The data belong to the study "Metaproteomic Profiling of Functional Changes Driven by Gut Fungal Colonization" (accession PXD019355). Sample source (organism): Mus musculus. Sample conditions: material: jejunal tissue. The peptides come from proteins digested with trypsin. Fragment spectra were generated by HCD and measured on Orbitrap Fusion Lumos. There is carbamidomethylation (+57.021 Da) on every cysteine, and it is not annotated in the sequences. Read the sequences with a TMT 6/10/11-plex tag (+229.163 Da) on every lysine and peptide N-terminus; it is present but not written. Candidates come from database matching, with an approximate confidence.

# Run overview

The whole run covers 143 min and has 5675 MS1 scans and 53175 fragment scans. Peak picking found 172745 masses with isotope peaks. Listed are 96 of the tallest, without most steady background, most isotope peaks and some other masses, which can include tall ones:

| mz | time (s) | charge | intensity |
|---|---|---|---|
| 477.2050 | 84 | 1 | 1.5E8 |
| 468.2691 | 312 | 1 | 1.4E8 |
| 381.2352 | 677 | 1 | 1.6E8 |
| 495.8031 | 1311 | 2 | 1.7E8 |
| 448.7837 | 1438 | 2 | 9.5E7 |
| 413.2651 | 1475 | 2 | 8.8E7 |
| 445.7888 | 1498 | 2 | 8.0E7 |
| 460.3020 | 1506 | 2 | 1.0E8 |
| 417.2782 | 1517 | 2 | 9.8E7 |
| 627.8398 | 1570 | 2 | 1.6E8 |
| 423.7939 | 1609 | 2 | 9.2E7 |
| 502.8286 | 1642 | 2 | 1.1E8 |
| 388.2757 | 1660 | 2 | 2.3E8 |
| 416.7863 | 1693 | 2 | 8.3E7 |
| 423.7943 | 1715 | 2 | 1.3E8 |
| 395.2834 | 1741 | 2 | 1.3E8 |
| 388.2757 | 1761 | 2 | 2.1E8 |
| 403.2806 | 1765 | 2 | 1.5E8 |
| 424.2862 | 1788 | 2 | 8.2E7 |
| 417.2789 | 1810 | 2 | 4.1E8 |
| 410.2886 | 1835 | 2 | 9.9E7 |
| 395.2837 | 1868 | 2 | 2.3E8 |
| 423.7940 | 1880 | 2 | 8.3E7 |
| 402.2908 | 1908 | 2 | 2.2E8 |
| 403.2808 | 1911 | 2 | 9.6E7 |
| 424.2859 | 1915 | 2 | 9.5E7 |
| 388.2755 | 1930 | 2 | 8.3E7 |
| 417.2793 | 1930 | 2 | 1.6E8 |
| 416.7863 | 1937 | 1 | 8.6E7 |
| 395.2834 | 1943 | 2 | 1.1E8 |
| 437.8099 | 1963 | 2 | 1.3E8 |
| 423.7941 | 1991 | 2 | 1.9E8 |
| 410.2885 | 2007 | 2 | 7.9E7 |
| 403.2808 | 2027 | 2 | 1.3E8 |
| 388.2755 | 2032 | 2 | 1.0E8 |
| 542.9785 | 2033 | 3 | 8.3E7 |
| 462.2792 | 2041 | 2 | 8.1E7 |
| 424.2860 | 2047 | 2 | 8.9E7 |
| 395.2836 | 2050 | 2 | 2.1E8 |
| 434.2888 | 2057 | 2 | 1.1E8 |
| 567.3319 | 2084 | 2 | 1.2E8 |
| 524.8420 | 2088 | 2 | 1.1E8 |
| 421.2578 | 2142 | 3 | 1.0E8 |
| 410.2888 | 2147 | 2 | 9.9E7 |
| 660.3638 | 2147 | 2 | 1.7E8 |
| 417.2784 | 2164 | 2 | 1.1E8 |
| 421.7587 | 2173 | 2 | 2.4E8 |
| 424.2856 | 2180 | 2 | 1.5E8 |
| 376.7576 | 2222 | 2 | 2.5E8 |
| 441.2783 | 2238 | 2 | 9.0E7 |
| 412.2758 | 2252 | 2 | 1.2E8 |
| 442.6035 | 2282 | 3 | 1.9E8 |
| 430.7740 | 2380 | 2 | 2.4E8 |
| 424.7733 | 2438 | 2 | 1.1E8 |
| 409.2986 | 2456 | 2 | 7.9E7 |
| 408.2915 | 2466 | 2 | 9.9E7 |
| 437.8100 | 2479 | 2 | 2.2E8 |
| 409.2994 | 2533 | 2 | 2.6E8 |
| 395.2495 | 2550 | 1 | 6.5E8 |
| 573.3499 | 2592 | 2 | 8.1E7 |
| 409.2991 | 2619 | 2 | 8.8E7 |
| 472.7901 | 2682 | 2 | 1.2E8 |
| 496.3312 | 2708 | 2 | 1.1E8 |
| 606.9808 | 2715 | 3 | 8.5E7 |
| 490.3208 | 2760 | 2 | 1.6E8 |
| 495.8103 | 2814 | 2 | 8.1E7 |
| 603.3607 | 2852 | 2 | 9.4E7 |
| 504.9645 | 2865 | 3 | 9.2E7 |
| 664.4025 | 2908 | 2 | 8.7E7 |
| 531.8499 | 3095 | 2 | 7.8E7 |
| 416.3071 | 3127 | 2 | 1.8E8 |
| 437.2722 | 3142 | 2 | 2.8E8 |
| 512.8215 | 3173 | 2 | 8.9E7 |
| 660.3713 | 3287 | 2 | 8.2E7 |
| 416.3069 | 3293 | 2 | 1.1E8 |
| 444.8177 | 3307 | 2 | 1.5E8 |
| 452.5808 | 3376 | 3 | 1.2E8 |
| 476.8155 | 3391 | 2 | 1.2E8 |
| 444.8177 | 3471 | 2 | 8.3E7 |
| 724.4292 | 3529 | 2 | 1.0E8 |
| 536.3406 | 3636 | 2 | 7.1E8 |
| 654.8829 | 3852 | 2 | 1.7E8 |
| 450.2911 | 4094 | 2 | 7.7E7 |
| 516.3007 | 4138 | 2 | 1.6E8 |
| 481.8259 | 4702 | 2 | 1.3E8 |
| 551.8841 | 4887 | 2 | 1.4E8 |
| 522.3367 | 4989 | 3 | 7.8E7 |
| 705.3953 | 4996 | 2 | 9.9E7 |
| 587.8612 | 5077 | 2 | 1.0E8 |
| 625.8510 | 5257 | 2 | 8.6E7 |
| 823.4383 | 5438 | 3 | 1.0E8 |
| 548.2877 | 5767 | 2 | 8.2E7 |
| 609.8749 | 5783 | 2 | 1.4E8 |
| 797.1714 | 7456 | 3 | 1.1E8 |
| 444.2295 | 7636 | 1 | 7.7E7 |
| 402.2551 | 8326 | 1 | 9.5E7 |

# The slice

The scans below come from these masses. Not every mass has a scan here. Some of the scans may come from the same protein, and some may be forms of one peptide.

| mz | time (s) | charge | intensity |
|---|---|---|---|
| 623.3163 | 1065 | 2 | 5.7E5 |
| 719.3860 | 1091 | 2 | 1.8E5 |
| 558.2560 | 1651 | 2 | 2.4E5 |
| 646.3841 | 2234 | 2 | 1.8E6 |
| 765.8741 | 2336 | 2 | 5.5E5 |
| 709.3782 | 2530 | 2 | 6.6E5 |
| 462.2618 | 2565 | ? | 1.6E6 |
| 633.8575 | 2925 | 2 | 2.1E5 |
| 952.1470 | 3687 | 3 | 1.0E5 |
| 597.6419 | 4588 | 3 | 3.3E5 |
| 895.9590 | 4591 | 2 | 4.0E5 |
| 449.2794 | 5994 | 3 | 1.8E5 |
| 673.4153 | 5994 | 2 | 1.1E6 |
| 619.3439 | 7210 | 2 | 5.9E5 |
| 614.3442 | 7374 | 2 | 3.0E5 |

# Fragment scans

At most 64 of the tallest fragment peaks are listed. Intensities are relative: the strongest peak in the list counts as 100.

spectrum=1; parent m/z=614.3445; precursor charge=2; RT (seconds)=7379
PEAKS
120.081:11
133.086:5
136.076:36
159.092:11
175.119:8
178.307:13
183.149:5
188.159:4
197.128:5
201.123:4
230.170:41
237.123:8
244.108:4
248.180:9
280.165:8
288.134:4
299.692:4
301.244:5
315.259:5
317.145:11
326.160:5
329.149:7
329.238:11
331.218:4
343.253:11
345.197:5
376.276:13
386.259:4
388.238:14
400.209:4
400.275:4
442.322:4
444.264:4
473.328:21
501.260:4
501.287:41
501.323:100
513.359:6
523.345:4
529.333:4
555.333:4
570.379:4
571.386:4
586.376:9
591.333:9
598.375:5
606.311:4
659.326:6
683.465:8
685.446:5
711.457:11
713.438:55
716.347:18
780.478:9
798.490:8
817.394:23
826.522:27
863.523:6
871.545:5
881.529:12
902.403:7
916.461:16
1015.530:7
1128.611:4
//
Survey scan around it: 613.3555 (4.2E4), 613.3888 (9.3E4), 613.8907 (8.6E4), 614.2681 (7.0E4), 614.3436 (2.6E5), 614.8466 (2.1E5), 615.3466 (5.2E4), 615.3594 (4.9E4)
Shortlist:
1. TGLPLSTYF - more likely than not, 70%
2. TGLPISTYF - less likely, 30%
Source protein: Glycerol kinase (Gk, Q64516) (or a close relative)
Fragment matches for the first candidate: y(2) (329.15) | b(1) (331.22) | b(2) (388.24) | b(3) (501.32) | b(4) (598.38) | b(5) (711.46) | b(6) (798.49) | b(6)-H2O (780.48) | b(7)-H2O (881.53) | a(3) (473.33) | a(4) (570.38) | a(5) (683.47) | imm. F (120.08) | imm. Y (136.08) | tag ion (230.17)

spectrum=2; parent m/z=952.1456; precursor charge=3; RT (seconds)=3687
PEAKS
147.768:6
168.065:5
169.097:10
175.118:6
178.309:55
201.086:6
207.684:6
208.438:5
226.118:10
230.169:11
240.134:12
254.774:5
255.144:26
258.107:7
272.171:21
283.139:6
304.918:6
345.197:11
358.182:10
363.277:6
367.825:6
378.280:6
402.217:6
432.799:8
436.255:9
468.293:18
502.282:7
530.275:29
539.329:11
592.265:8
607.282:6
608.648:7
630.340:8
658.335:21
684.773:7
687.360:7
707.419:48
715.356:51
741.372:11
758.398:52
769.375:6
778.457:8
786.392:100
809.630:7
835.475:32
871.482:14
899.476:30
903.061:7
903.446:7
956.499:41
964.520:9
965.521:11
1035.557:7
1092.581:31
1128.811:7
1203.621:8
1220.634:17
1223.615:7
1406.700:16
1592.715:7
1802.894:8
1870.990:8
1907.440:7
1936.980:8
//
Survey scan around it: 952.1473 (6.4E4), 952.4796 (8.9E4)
Shortlist:
1. DGQQGAIGPP(ox)GPQGEQGAEGAPAAPVPR - more likely than not, 70%
Source protein: EMILIN-1 (Emilin1, Q99K41), if the peptide is right
Fragment matches: y(1) (175.12) | y(2) (272.17) | y(4) (468.29) | y(5) (539.33) | y(7) (707.42) | y(8) (778.46) | y(9) (835.48) | y(10) (964.52) | y(11) (1035.56) | y(12) (1092.58) | y(13) (1220.63) | y(15) (1406.70) | b(1) (345.20) | b(2) (402.22) | b(3) (530.28) | b(4) (658.34) | b(5) (715.36) | b(6) (786.39) | b(7) (899.48) | b(8) (956.50) | b(11) (1223.62) | y(2)-NH3 (255.14) | a(3) (502.28) | a(4) (630.34) | a(5) (687.36) | a(6) (758.40) | a(7) (871.48) | internal AP (169.10) | internal AE (201.09) | internal PQ (226.12) | internal APA (240.13) | internal EQ (258.11) | internal GPQ (283.14) | internal PAAPV (436.26) | tag ion (230.17) | y(10) iso1 (965.52)

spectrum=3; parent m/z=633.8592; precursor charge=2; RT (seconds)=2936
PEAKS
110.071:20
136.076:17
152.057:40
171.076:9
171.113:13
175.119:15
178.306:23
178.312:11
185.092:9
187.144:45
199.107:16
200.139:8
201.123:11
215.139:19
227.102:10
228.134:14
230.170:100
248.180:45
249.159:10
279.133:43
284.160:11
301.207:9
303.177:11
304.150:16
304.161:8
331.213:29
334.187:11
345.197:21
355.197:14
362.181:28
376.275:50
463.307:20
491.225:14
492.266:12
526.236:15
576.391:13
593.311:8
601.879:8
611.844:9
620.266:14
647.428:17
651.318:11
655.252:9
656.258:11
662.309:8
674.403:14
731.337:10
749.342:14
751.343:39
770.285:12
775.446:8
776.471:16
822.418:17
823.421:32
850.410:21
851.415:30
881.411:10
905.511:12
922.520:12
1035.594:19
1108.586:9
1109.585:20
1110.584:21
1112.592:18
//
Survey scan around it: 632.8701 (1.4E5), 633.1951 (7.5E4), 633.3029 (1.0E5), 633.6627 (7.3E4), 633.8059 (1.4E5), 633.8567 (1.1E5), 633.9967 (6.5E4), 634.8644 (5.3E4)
Shortlist:
1. DFTGPSGK - highly likely, 90%
Source protein: EMILIN-1 (Emilin1, Q99K41)
Fragment matches: y(1) (376.28) | y(5) (674.40) | y(6) (775.45) | y(7) (922.52) | b(1) (345.20) | b(2) (492.27) | b(3) (593.31) | tag ion (230.17)

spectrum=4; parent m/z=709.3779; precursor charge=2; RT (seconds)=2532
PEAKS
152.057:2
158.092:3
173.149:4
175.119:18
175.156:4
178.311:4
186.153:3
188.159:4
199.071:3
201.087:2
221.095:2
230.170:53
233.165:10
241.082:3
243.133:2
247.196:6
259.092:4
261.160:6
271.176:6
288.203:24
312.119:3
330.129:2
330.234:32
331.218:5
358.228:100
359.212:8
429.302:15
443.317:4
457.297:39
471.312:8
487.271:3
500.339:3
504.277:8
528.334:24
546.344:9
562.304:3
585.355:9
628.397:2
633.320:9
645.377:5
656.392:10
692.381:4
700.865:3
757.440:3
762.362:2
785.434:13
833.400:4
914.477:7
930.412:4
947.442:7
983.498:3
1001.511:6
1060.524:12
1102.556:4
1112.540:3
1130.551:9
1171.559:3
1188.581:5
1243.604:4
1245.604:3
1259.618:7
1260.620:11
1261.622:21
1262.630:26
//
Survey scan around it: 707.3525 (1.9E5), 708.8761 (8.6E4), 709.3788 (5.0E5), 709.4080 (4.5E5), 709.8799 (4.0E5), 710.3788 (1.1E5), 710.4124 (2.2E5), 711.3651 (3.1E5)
Shortlist:
1. QINAEESEIR - almost certain, 99%
Source protein: Glycerol kinase (Gk, Q64516)
Fragment matches: y(1) (175.12) | y(2) (288.20) | y(4) (504.28) | y(5) (633.32) | y(6) (762.36) | y(7) (833.40) | y(8) (947.44) | y(9) (1060.52) | b(1) (358.23) | b(2) (471.31) | b(3) (585.36) | b(4) (656.39) | b(5) (785.43) | b(6) (914.48) | b(7) (1001.51) | b(8) (1130.55) | y(1)-NH3 (158.09) | y(2)-NH3 (271.18) | y(8)-NH3 (930.41) | b(7)-H2O (983.50) | b(8)-H2O (1112.54) | a(1) (330.23) | a(2) (443.32) | a(4) (628.40) | a(5) (757.44) | a(8) (1102.56) | parent-NH3^2 (700.87) | internal AE (201.09) | internal EE-H2O (241.08) | internal EI (243.13) | internal EE (259.09) | internal AEE-H2O (312.12) | internal AEE (330.13) | tag ion (230.17)

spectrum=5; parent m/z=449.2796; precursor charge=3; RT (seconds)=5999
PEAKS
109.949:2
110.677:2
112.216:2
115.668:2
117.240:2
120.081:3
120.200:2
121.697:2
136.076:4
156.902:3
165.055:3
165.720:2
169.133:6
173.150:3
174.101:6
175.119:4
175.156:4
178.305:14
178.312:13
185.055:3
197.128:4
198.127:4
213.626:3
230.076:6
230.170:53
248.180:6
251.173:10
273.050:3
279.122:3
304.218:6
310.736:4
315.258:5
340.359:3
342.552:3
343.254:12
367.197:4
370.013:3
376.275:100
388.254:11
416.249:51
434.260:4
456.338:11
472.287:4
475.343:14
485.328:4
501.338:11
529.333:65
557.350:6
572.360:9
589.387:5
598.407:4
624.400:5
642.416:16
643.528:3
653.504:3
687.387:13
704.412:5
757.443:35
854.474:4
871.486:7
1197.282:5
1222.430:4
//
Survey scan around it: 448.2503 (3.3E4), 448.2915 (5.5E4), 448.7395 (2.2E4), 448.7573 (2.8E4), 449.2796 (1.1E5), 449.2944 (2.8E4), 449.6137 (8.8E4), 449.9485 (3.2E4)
Shortlist:
1. WLLDNVK - almost certain, 99%
Source protein: Glycerol kinase (Gk, Q64516)
Fragment matches: y(1) (376.28) | y(2) (475.34) | y(3) (589.39) | y(4) (704.41) | b(1) (416.25) | b(2) (529.33) | b(3) (642.42) | b(4) (757.44) | b(5) (871.49) | y(3)-NH3 (572.36) | y(4)-NH3 (687.39) | b(3)-H2O (624.40) | a(1) (388.25) | a(2) (501.34) | internal DN (230.08) | tag ion (230.17)

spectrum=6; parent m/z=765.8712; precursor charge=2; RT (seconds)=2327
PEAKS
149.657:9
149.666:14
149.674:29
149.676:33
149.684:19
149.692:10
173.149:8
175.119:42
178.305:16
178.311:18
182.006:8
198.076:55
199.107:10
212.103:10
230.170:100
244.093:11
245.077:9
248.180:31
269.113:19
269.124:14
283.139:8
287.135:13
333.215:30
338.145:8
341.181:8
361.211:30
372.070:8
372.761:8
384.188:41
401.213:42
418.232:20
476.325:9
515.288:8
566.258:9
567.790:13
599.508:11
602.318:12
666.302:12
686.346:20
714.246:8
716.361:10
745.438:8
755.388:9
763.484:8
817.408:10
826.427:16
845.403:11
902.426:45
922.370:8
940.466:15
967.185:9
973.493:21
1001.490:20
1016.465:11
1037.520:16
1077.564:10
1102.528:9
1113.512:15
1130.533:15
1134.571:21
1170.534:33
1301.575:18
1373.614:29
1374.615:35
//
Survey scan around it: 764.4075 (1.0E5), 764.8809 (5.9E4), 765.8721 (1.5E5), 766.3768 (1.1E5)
Shortlist:
1. MGPSGGEGVEPER - almost certain, 99%
Source protein: LIM and SH3 domain protein 1 (Lasp1, Q61792)
Fragment matches: y(1) (175.12) | y(3) (401.21) | y(6) (686.35) | y(10) (1016.47) | y(11) (1113.51) | y(12) (1170.53) | b(1) (361.21) | b(2) (418.23) | b(3) (515.29) | b(4) (602.32) | b(6) (716.36) | b(7) (845.40) | b(8) (902.43) | b(9) (1001.49) | b(10) (1130.53) | y(2)-NH3 (287.14) | y(3)-NH3 (384.19) | a(1) (333.22) | a(7) (817.41) | a(9) (973.49) | internal GGE (244.09) | tag ion (230.17)

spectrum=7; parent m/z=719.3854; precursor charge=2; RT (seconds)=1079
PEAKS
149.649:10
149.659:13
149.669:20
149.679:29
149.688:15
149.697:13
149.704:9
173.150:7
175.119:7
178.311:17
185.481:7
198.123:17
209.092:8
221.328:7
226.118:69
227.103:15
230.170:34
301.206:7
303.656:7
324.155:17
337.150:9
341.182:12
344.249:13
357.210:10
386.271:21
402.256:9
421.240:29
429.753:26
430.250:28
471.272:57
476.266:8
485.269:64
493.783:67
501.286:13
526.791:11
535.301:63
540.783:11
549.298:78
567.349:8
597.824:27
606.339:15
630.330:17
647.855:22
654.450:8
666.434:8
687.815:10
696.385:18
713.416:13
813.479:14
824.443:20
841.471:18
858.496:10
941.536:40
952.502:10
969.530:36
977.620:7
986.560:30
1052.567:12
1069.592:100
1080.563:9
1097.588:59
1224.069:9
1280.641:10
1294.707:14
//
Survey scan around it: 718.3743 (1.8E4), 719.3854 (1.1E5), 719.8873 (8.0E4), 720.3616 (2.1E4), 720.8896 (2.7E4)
Shortlist:
1. RPTEQQQPQP - almost certain, 99%
Source protein: LIM and SH3 domain protein 1 (Lasp1, Q61792)
Fragment matches: y(3) (341.18) | b(1) (386.27) | b(4) (713.42) | b(5) (841.47) | b(5)^2 (421.24) | b(6) (969.53) | b(6)^2 (485.27) | b(7) (1097.59) | b(7)^2 (549.30) | b(8)^2 (597.82) | y(2)-H2O (226.12) | y(2)-NH3 (227.10) | y(3)-NH3 (324.16) | b(3)-NH3 (567.35) | b(4)-NH3 (696.39) | b(5)-NH3 (824.44) | b(6)-NH3 (952.50) | b(6)-H2O^2 (476.27) | b(7)-NH3 (1080.56) | b(7)-NH3^2 (540.78) | a(5) (813.48) | a(6) (941.54) | a(7) (1069.59) | tag ion (230.17)

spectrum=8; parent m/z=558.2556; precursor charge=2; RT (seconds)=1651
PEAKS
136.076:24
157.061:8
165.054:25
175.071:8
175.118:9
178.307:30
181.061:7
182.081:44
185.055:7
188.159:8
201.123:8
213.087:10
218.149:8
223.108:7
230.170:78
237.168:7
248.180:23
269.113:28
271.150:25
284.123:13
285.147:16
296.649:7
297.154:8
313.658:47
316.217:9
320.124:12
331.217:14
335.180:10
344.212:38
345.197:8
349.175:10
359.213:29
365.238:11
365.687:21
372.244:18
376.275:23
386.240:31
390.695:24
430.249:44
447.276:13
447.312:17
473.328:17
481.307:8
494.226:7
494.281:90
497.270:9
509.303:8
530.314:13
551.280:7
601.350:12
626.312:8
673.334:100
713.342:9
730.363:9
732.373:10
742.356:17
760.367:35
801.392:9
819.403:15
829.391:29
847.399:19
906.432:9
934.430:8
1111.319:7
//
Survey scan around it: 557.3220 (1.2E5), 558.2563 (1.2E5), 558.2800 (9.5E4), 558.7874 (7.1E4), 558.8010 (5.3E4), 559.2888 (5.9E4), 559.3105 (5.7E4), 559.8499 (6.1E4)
Shortlist:
1. EAQDSSSY - almost certain, 99%
Source protein: LIM and SH3 domain protein 1 (Lasp1, Q61792)
Fragment matches: y(1) (182.08) | y(2) (269.11) | b(1) (359.21) | b(2) (430.25) | b(4) (673.33) | b(5) (760.37) | b(6) (847.40) | b(7) (934.43) | b(5)-H2O (742.36) | b(6)-H2O (829.39) | a(1) (331.22) | a(3) (530.31) | a(5) (732.37) | a(6) (819.40) | a(7) (906.43) | imm. Y (136.08) | tag ion (230.17)

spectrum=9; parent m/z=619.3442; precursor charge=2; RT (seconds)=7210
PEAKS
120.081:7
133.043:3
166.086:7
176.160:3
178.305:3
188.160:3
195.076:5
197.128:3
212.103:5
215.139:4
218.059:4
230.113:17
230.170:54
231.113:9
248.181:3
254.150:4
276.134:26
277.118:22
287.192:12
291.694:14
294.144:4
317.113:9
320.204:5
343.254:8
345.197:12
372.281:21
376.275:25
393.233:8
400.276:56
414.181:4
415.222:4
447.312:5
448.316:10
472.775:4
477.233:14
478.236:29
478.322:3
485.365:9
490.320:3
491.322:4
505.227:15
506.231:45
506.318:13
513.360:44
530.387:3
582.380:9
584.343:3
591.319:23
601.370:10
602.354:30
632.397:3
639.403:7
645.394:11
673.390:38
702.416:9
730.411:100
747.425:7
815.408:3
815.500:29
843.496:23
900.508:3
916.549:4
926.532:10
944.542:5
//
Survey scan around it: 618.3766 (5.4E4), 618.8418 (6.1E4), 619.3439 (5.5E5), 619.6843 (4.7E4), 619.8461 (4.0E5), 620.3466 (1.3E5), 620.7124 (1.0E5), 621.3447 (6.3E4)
Shortlist:
1. GIICGLTQF - almost certain, 99%
Source protein: Glycerol kinase (Gk, Q64516) (or a close relative)
Fragment matches: y(1) (166.09) | y(2) (294.14) | b(1) (287.19) | b(2) (400.28) | b(3) (513.36) | b(4) (673.39) | b(5) (730.41) | b(6) (843.50) | b(7) (944.54) | y(2)-H2O (276.13) | y(2)-NH3 (277.12) | b(7)-H2O (926.53) | a(2) (372.28) | a(3) (485.37) | a(4) (645.39) | a(5) (702.42) | a(6) (815.50) | a(7) (916.55) | internal LT-H2O (197.13) | internal TQ-H2O (212.10) | internal LT (215.14) | internal CG (218.06) | internal TQ (230.11) | imm. F (120.08) | imm. C(cam) (133.04) | tag ion (230.17)

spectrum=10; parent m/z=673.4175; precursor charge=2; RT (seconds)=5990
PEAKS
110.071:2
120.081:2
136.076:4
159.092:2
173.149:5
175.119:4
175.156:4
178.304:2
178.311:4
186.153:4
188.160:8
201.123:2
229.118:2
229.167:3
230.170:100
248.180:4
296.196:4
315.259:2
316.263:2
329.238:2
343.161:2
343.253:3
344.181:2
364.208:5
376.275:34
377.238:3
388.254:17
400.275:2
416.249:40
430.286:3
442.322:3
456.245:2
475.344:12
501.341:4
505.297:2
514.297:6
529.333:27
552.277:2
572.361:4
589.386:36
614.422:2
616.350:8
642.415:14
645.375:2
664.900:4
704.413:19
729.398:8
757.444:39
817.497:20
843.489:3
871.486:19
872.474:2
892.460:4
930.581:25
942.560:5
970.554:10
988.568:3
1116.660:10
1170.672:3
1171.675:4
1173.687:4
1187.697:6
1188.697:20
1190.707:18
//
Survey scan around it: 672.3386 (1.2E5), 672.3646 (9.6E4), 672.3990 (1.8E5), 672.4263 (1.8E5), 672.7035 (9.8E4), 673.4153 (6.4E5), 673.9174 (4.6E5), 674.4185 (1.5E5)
The same neutral mass as scan 5, at another charge and at about the same time. Recurring here: scan 5's b(2), b(3), b(4), b(5), y(1), y(2), y(3) and y(4).
Shortlist:
1. WLLDNVK - almost certain, 99%
Source protein: Glycerol kinase (Gk, Q64516)
Fragment matches: y(1) (376.28) | y(2) (475.34) | y(3) (589.39) | y(4) (704.41) | y(5) (817.50) | y(6) (930.58) | b(1) (416.25) | b(2) (529.33) | b(3) (642.42) | b(4) (757.44) | b(5) (871.49) | b(6) (970.55) | y(3)-NH3 (572.36) | a(1) (388.25) | a(2) (501.34) | a(3) (614.42) | a(5) (843.49) | a(6) (942.56) | parent-NH3^2 (664.90) | internal LD-CO (201.12) | internal LD (229.12) | internal LDN (343.16) | internal LLDN (456.25) | imm. W (159.09) | tag ion (230.17)

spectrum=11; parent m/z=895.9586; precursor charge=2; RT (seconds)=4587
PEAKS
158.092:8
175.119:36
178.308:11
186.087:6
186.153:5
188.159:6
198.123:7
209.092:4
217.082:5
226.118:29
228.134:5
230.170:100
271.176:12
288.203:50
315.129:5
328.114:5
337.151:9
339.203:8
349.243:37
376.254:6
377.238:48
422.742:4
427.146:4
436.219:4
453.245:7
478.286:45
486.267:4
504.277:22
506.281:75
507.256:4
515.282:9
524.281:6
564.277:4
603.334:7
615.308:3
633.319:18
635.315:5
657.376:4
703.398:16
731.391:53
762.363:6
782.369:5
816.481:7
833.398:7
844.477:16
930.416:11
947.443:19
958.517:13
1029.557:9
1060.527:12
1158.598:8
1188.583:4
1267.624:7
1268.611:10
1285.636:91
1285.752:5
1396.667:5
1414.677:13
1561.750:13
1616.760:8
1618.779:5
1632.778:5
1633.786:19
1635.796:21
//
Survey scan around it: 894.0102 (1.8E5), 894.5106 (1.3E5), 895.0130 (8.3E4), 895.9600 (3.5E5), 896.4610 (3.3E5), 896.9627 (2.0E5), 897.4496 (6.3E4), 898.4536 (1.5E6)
Compared with scan 4, this peptide measures about 373.16 Da heavier. Recurring here: scan 4's y(1), y(2), y(4), y(5), y(6), y(7), y(8) and y(9). Shifted by that mass: that scan's b(1) to 731.39 (b(4) here), b(2) to 844.48 (b(5) here), b(3) to 958.52 (b(6) here), b(4) to 1029.56 (b(7) here), b(5) to 1158.60 (b(8) here).
Shortlist:
1. FEPQINAEESEIR - almost certain, 99%
Source protein: Glycerol kinase (Gk, Q64516)
Fragment matches: y(1) (175.12) | y(2) (288.20) | y(4) (504.28) | y(5) (633.32) | y(6) (762.36) | y(7) (833.40) | y(8) (947.44) | y(9) (1060.53) | y(10) (1188.58) | y(11) (1285.64) | y(12) (1414.68) | b(1) (377.24) | b(2) (506.28) | b(3) (603.33) | b(4) (731.39) | b(5) (844.48) | b(6) (958.52) | b(7) (1029.56) | b(8) (1158.60) | y(1)-NH3 (158.09) | y(2)-NH3 (271.18) | y(4)-H2O (486.27) | y(5)-H2O (615.31) | y(8)-NH3 (930.42) | y(11)-H2O (1267.62) | y(11)-NH3 (1268.61) | y(12)-H2O (1396.67) | a(1) (349.24) | a(2) (478.29) | a(4) (703.40) | a(5) (816.48) | internal NA (186.09) | internal PQ-CO (198.12) | internal ES (217.08) | internal PQ (226.12) | internal IN (228.13) | internal NAE (315.13) | internal PQI (339.20) | internal PQIN (453.25) | internal PQINA (524.28) | tag ion (230.17)

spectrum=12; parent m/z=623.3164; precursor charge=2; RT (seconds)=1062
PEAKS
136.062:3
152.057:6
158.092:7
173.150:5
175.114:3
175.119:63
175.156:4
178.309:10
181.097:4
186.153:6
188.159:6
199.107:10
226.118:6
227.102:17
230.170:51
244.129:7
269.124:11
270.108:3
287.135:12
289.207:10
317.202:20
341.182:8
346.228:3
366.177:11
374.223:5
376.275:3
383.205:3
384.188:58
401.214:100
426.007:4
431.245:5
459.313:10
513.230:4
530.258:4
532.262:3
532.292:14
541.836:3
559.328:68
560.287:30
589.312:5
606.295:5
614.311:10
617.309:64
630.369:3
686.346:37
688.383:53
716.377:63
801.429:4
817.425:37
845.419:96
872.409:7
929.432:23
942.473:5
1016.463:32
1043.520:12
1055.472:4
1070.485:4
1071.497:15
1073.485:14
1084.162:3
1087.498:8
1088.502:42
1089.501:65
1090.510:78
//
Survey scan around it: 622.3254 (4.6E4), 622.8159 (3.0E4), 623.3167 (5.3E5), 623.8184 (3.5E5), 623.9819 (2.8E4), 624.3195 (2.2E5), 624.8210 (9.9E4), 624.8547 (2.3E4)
Compared with scan 6, the neutral mass is about 285.11 Da lighter. Shared peaks include scan 6's y(1), y(3) and y(6). Moved by the same mass: that scan's b(4) to 317.20 (b(1) here), b(6) to 431.25 (b(3) here), b(7) to 560.29 (b(4) here), b(8) to 617.31 (b(5) here), b(9) to 716.38 (b(6) here).
Shortlist:
1. SGGEGVEPER - almost certain, 99%
Source protein: LIM and SH3 domain protein 1 (Lasp1, Q61792)
Fragment matches: y(1) (175.12) | y(3) (401.21) | y(4) (530.26) | y(6) (686.35) | y(8) (872.41) | y(9) (929.43) | b(1) (317.20) | b(2) (374.22) | b(3) (431.25) | b(4) (560.29) | b(5) (617.31) | b(6) (716.38) | b(7) (845.42) | b(8) (942.47) | y(1)-NH3 (158.09) | y(2)-NH3 (287.14) | y(3)-H2O (383.21) | y(3)-NH3 (384.19) | y(4)-NH3 (513.23) | a(1) (289.21) | a(2) (346.23) | a(4) (532.29) | a(5) (589.31) | a(6) (688.38) | a(7) (817.43) | parent-H2O^2 (614.31) | internal EP-CO (199.11) | internal EP (227.10) | tag ion (230.17)

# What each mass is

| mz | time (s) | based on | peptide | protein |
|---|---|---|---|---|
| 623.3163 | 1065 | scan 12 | SGGEGVEPER | Lasp1 |
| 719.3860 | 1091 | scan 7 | RPTEQQQPQP | Lasp1 |
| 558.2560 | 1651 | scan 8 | EAQDSSSY | Lasp1 |
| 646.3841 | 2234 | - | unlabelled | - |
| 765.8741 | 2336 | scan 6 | MGPSGGEGVEPER | Lasp1 |
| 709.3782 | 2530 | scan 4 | QINAEESEIR | Gk |
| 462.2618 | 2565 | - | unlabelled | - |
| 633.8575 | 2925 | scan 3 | DFTGPSGK | Emilin1 |
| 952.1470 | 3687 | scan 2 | DGQQGAIGPP(ox)GPQGEQGAEGAPAAPVPR (uncertain) | Emilin1, if the peptide is right |
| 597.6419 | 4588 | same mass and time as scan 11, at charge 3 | FEPQINAEESEIR | Gk |
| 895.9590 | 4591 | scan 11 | FEPQINAEESEIR | Gk |
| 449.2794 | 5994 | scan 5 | WLLDNVK | Gk |
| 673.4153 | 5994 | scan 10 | WLLDNVK | Gk |
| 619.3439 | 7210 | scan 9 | GIICGLTQF | Gk (or a close relative) |
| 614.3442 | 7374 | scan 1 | TGLPLSTYF (I or L uncertain) | Gk (or a close relative) |

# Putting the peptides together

- Scans 1, 4, 5, 9, 10 and 11: 5 peptides of Glycerol kinase (Gk, Q64516). These scans cover residues 141-149, 156-162, 384-392 and 493-505 of its 559 residues. 2 of the peptides could also come from a close relative.
- Scans 6, 7, 8 and 12: 4 peptides of LIM and SH3 domain protein 1 (Lasp1, Q61792). These scans cover residues 131-143, 145-152 and 154-163 of its 263 residues.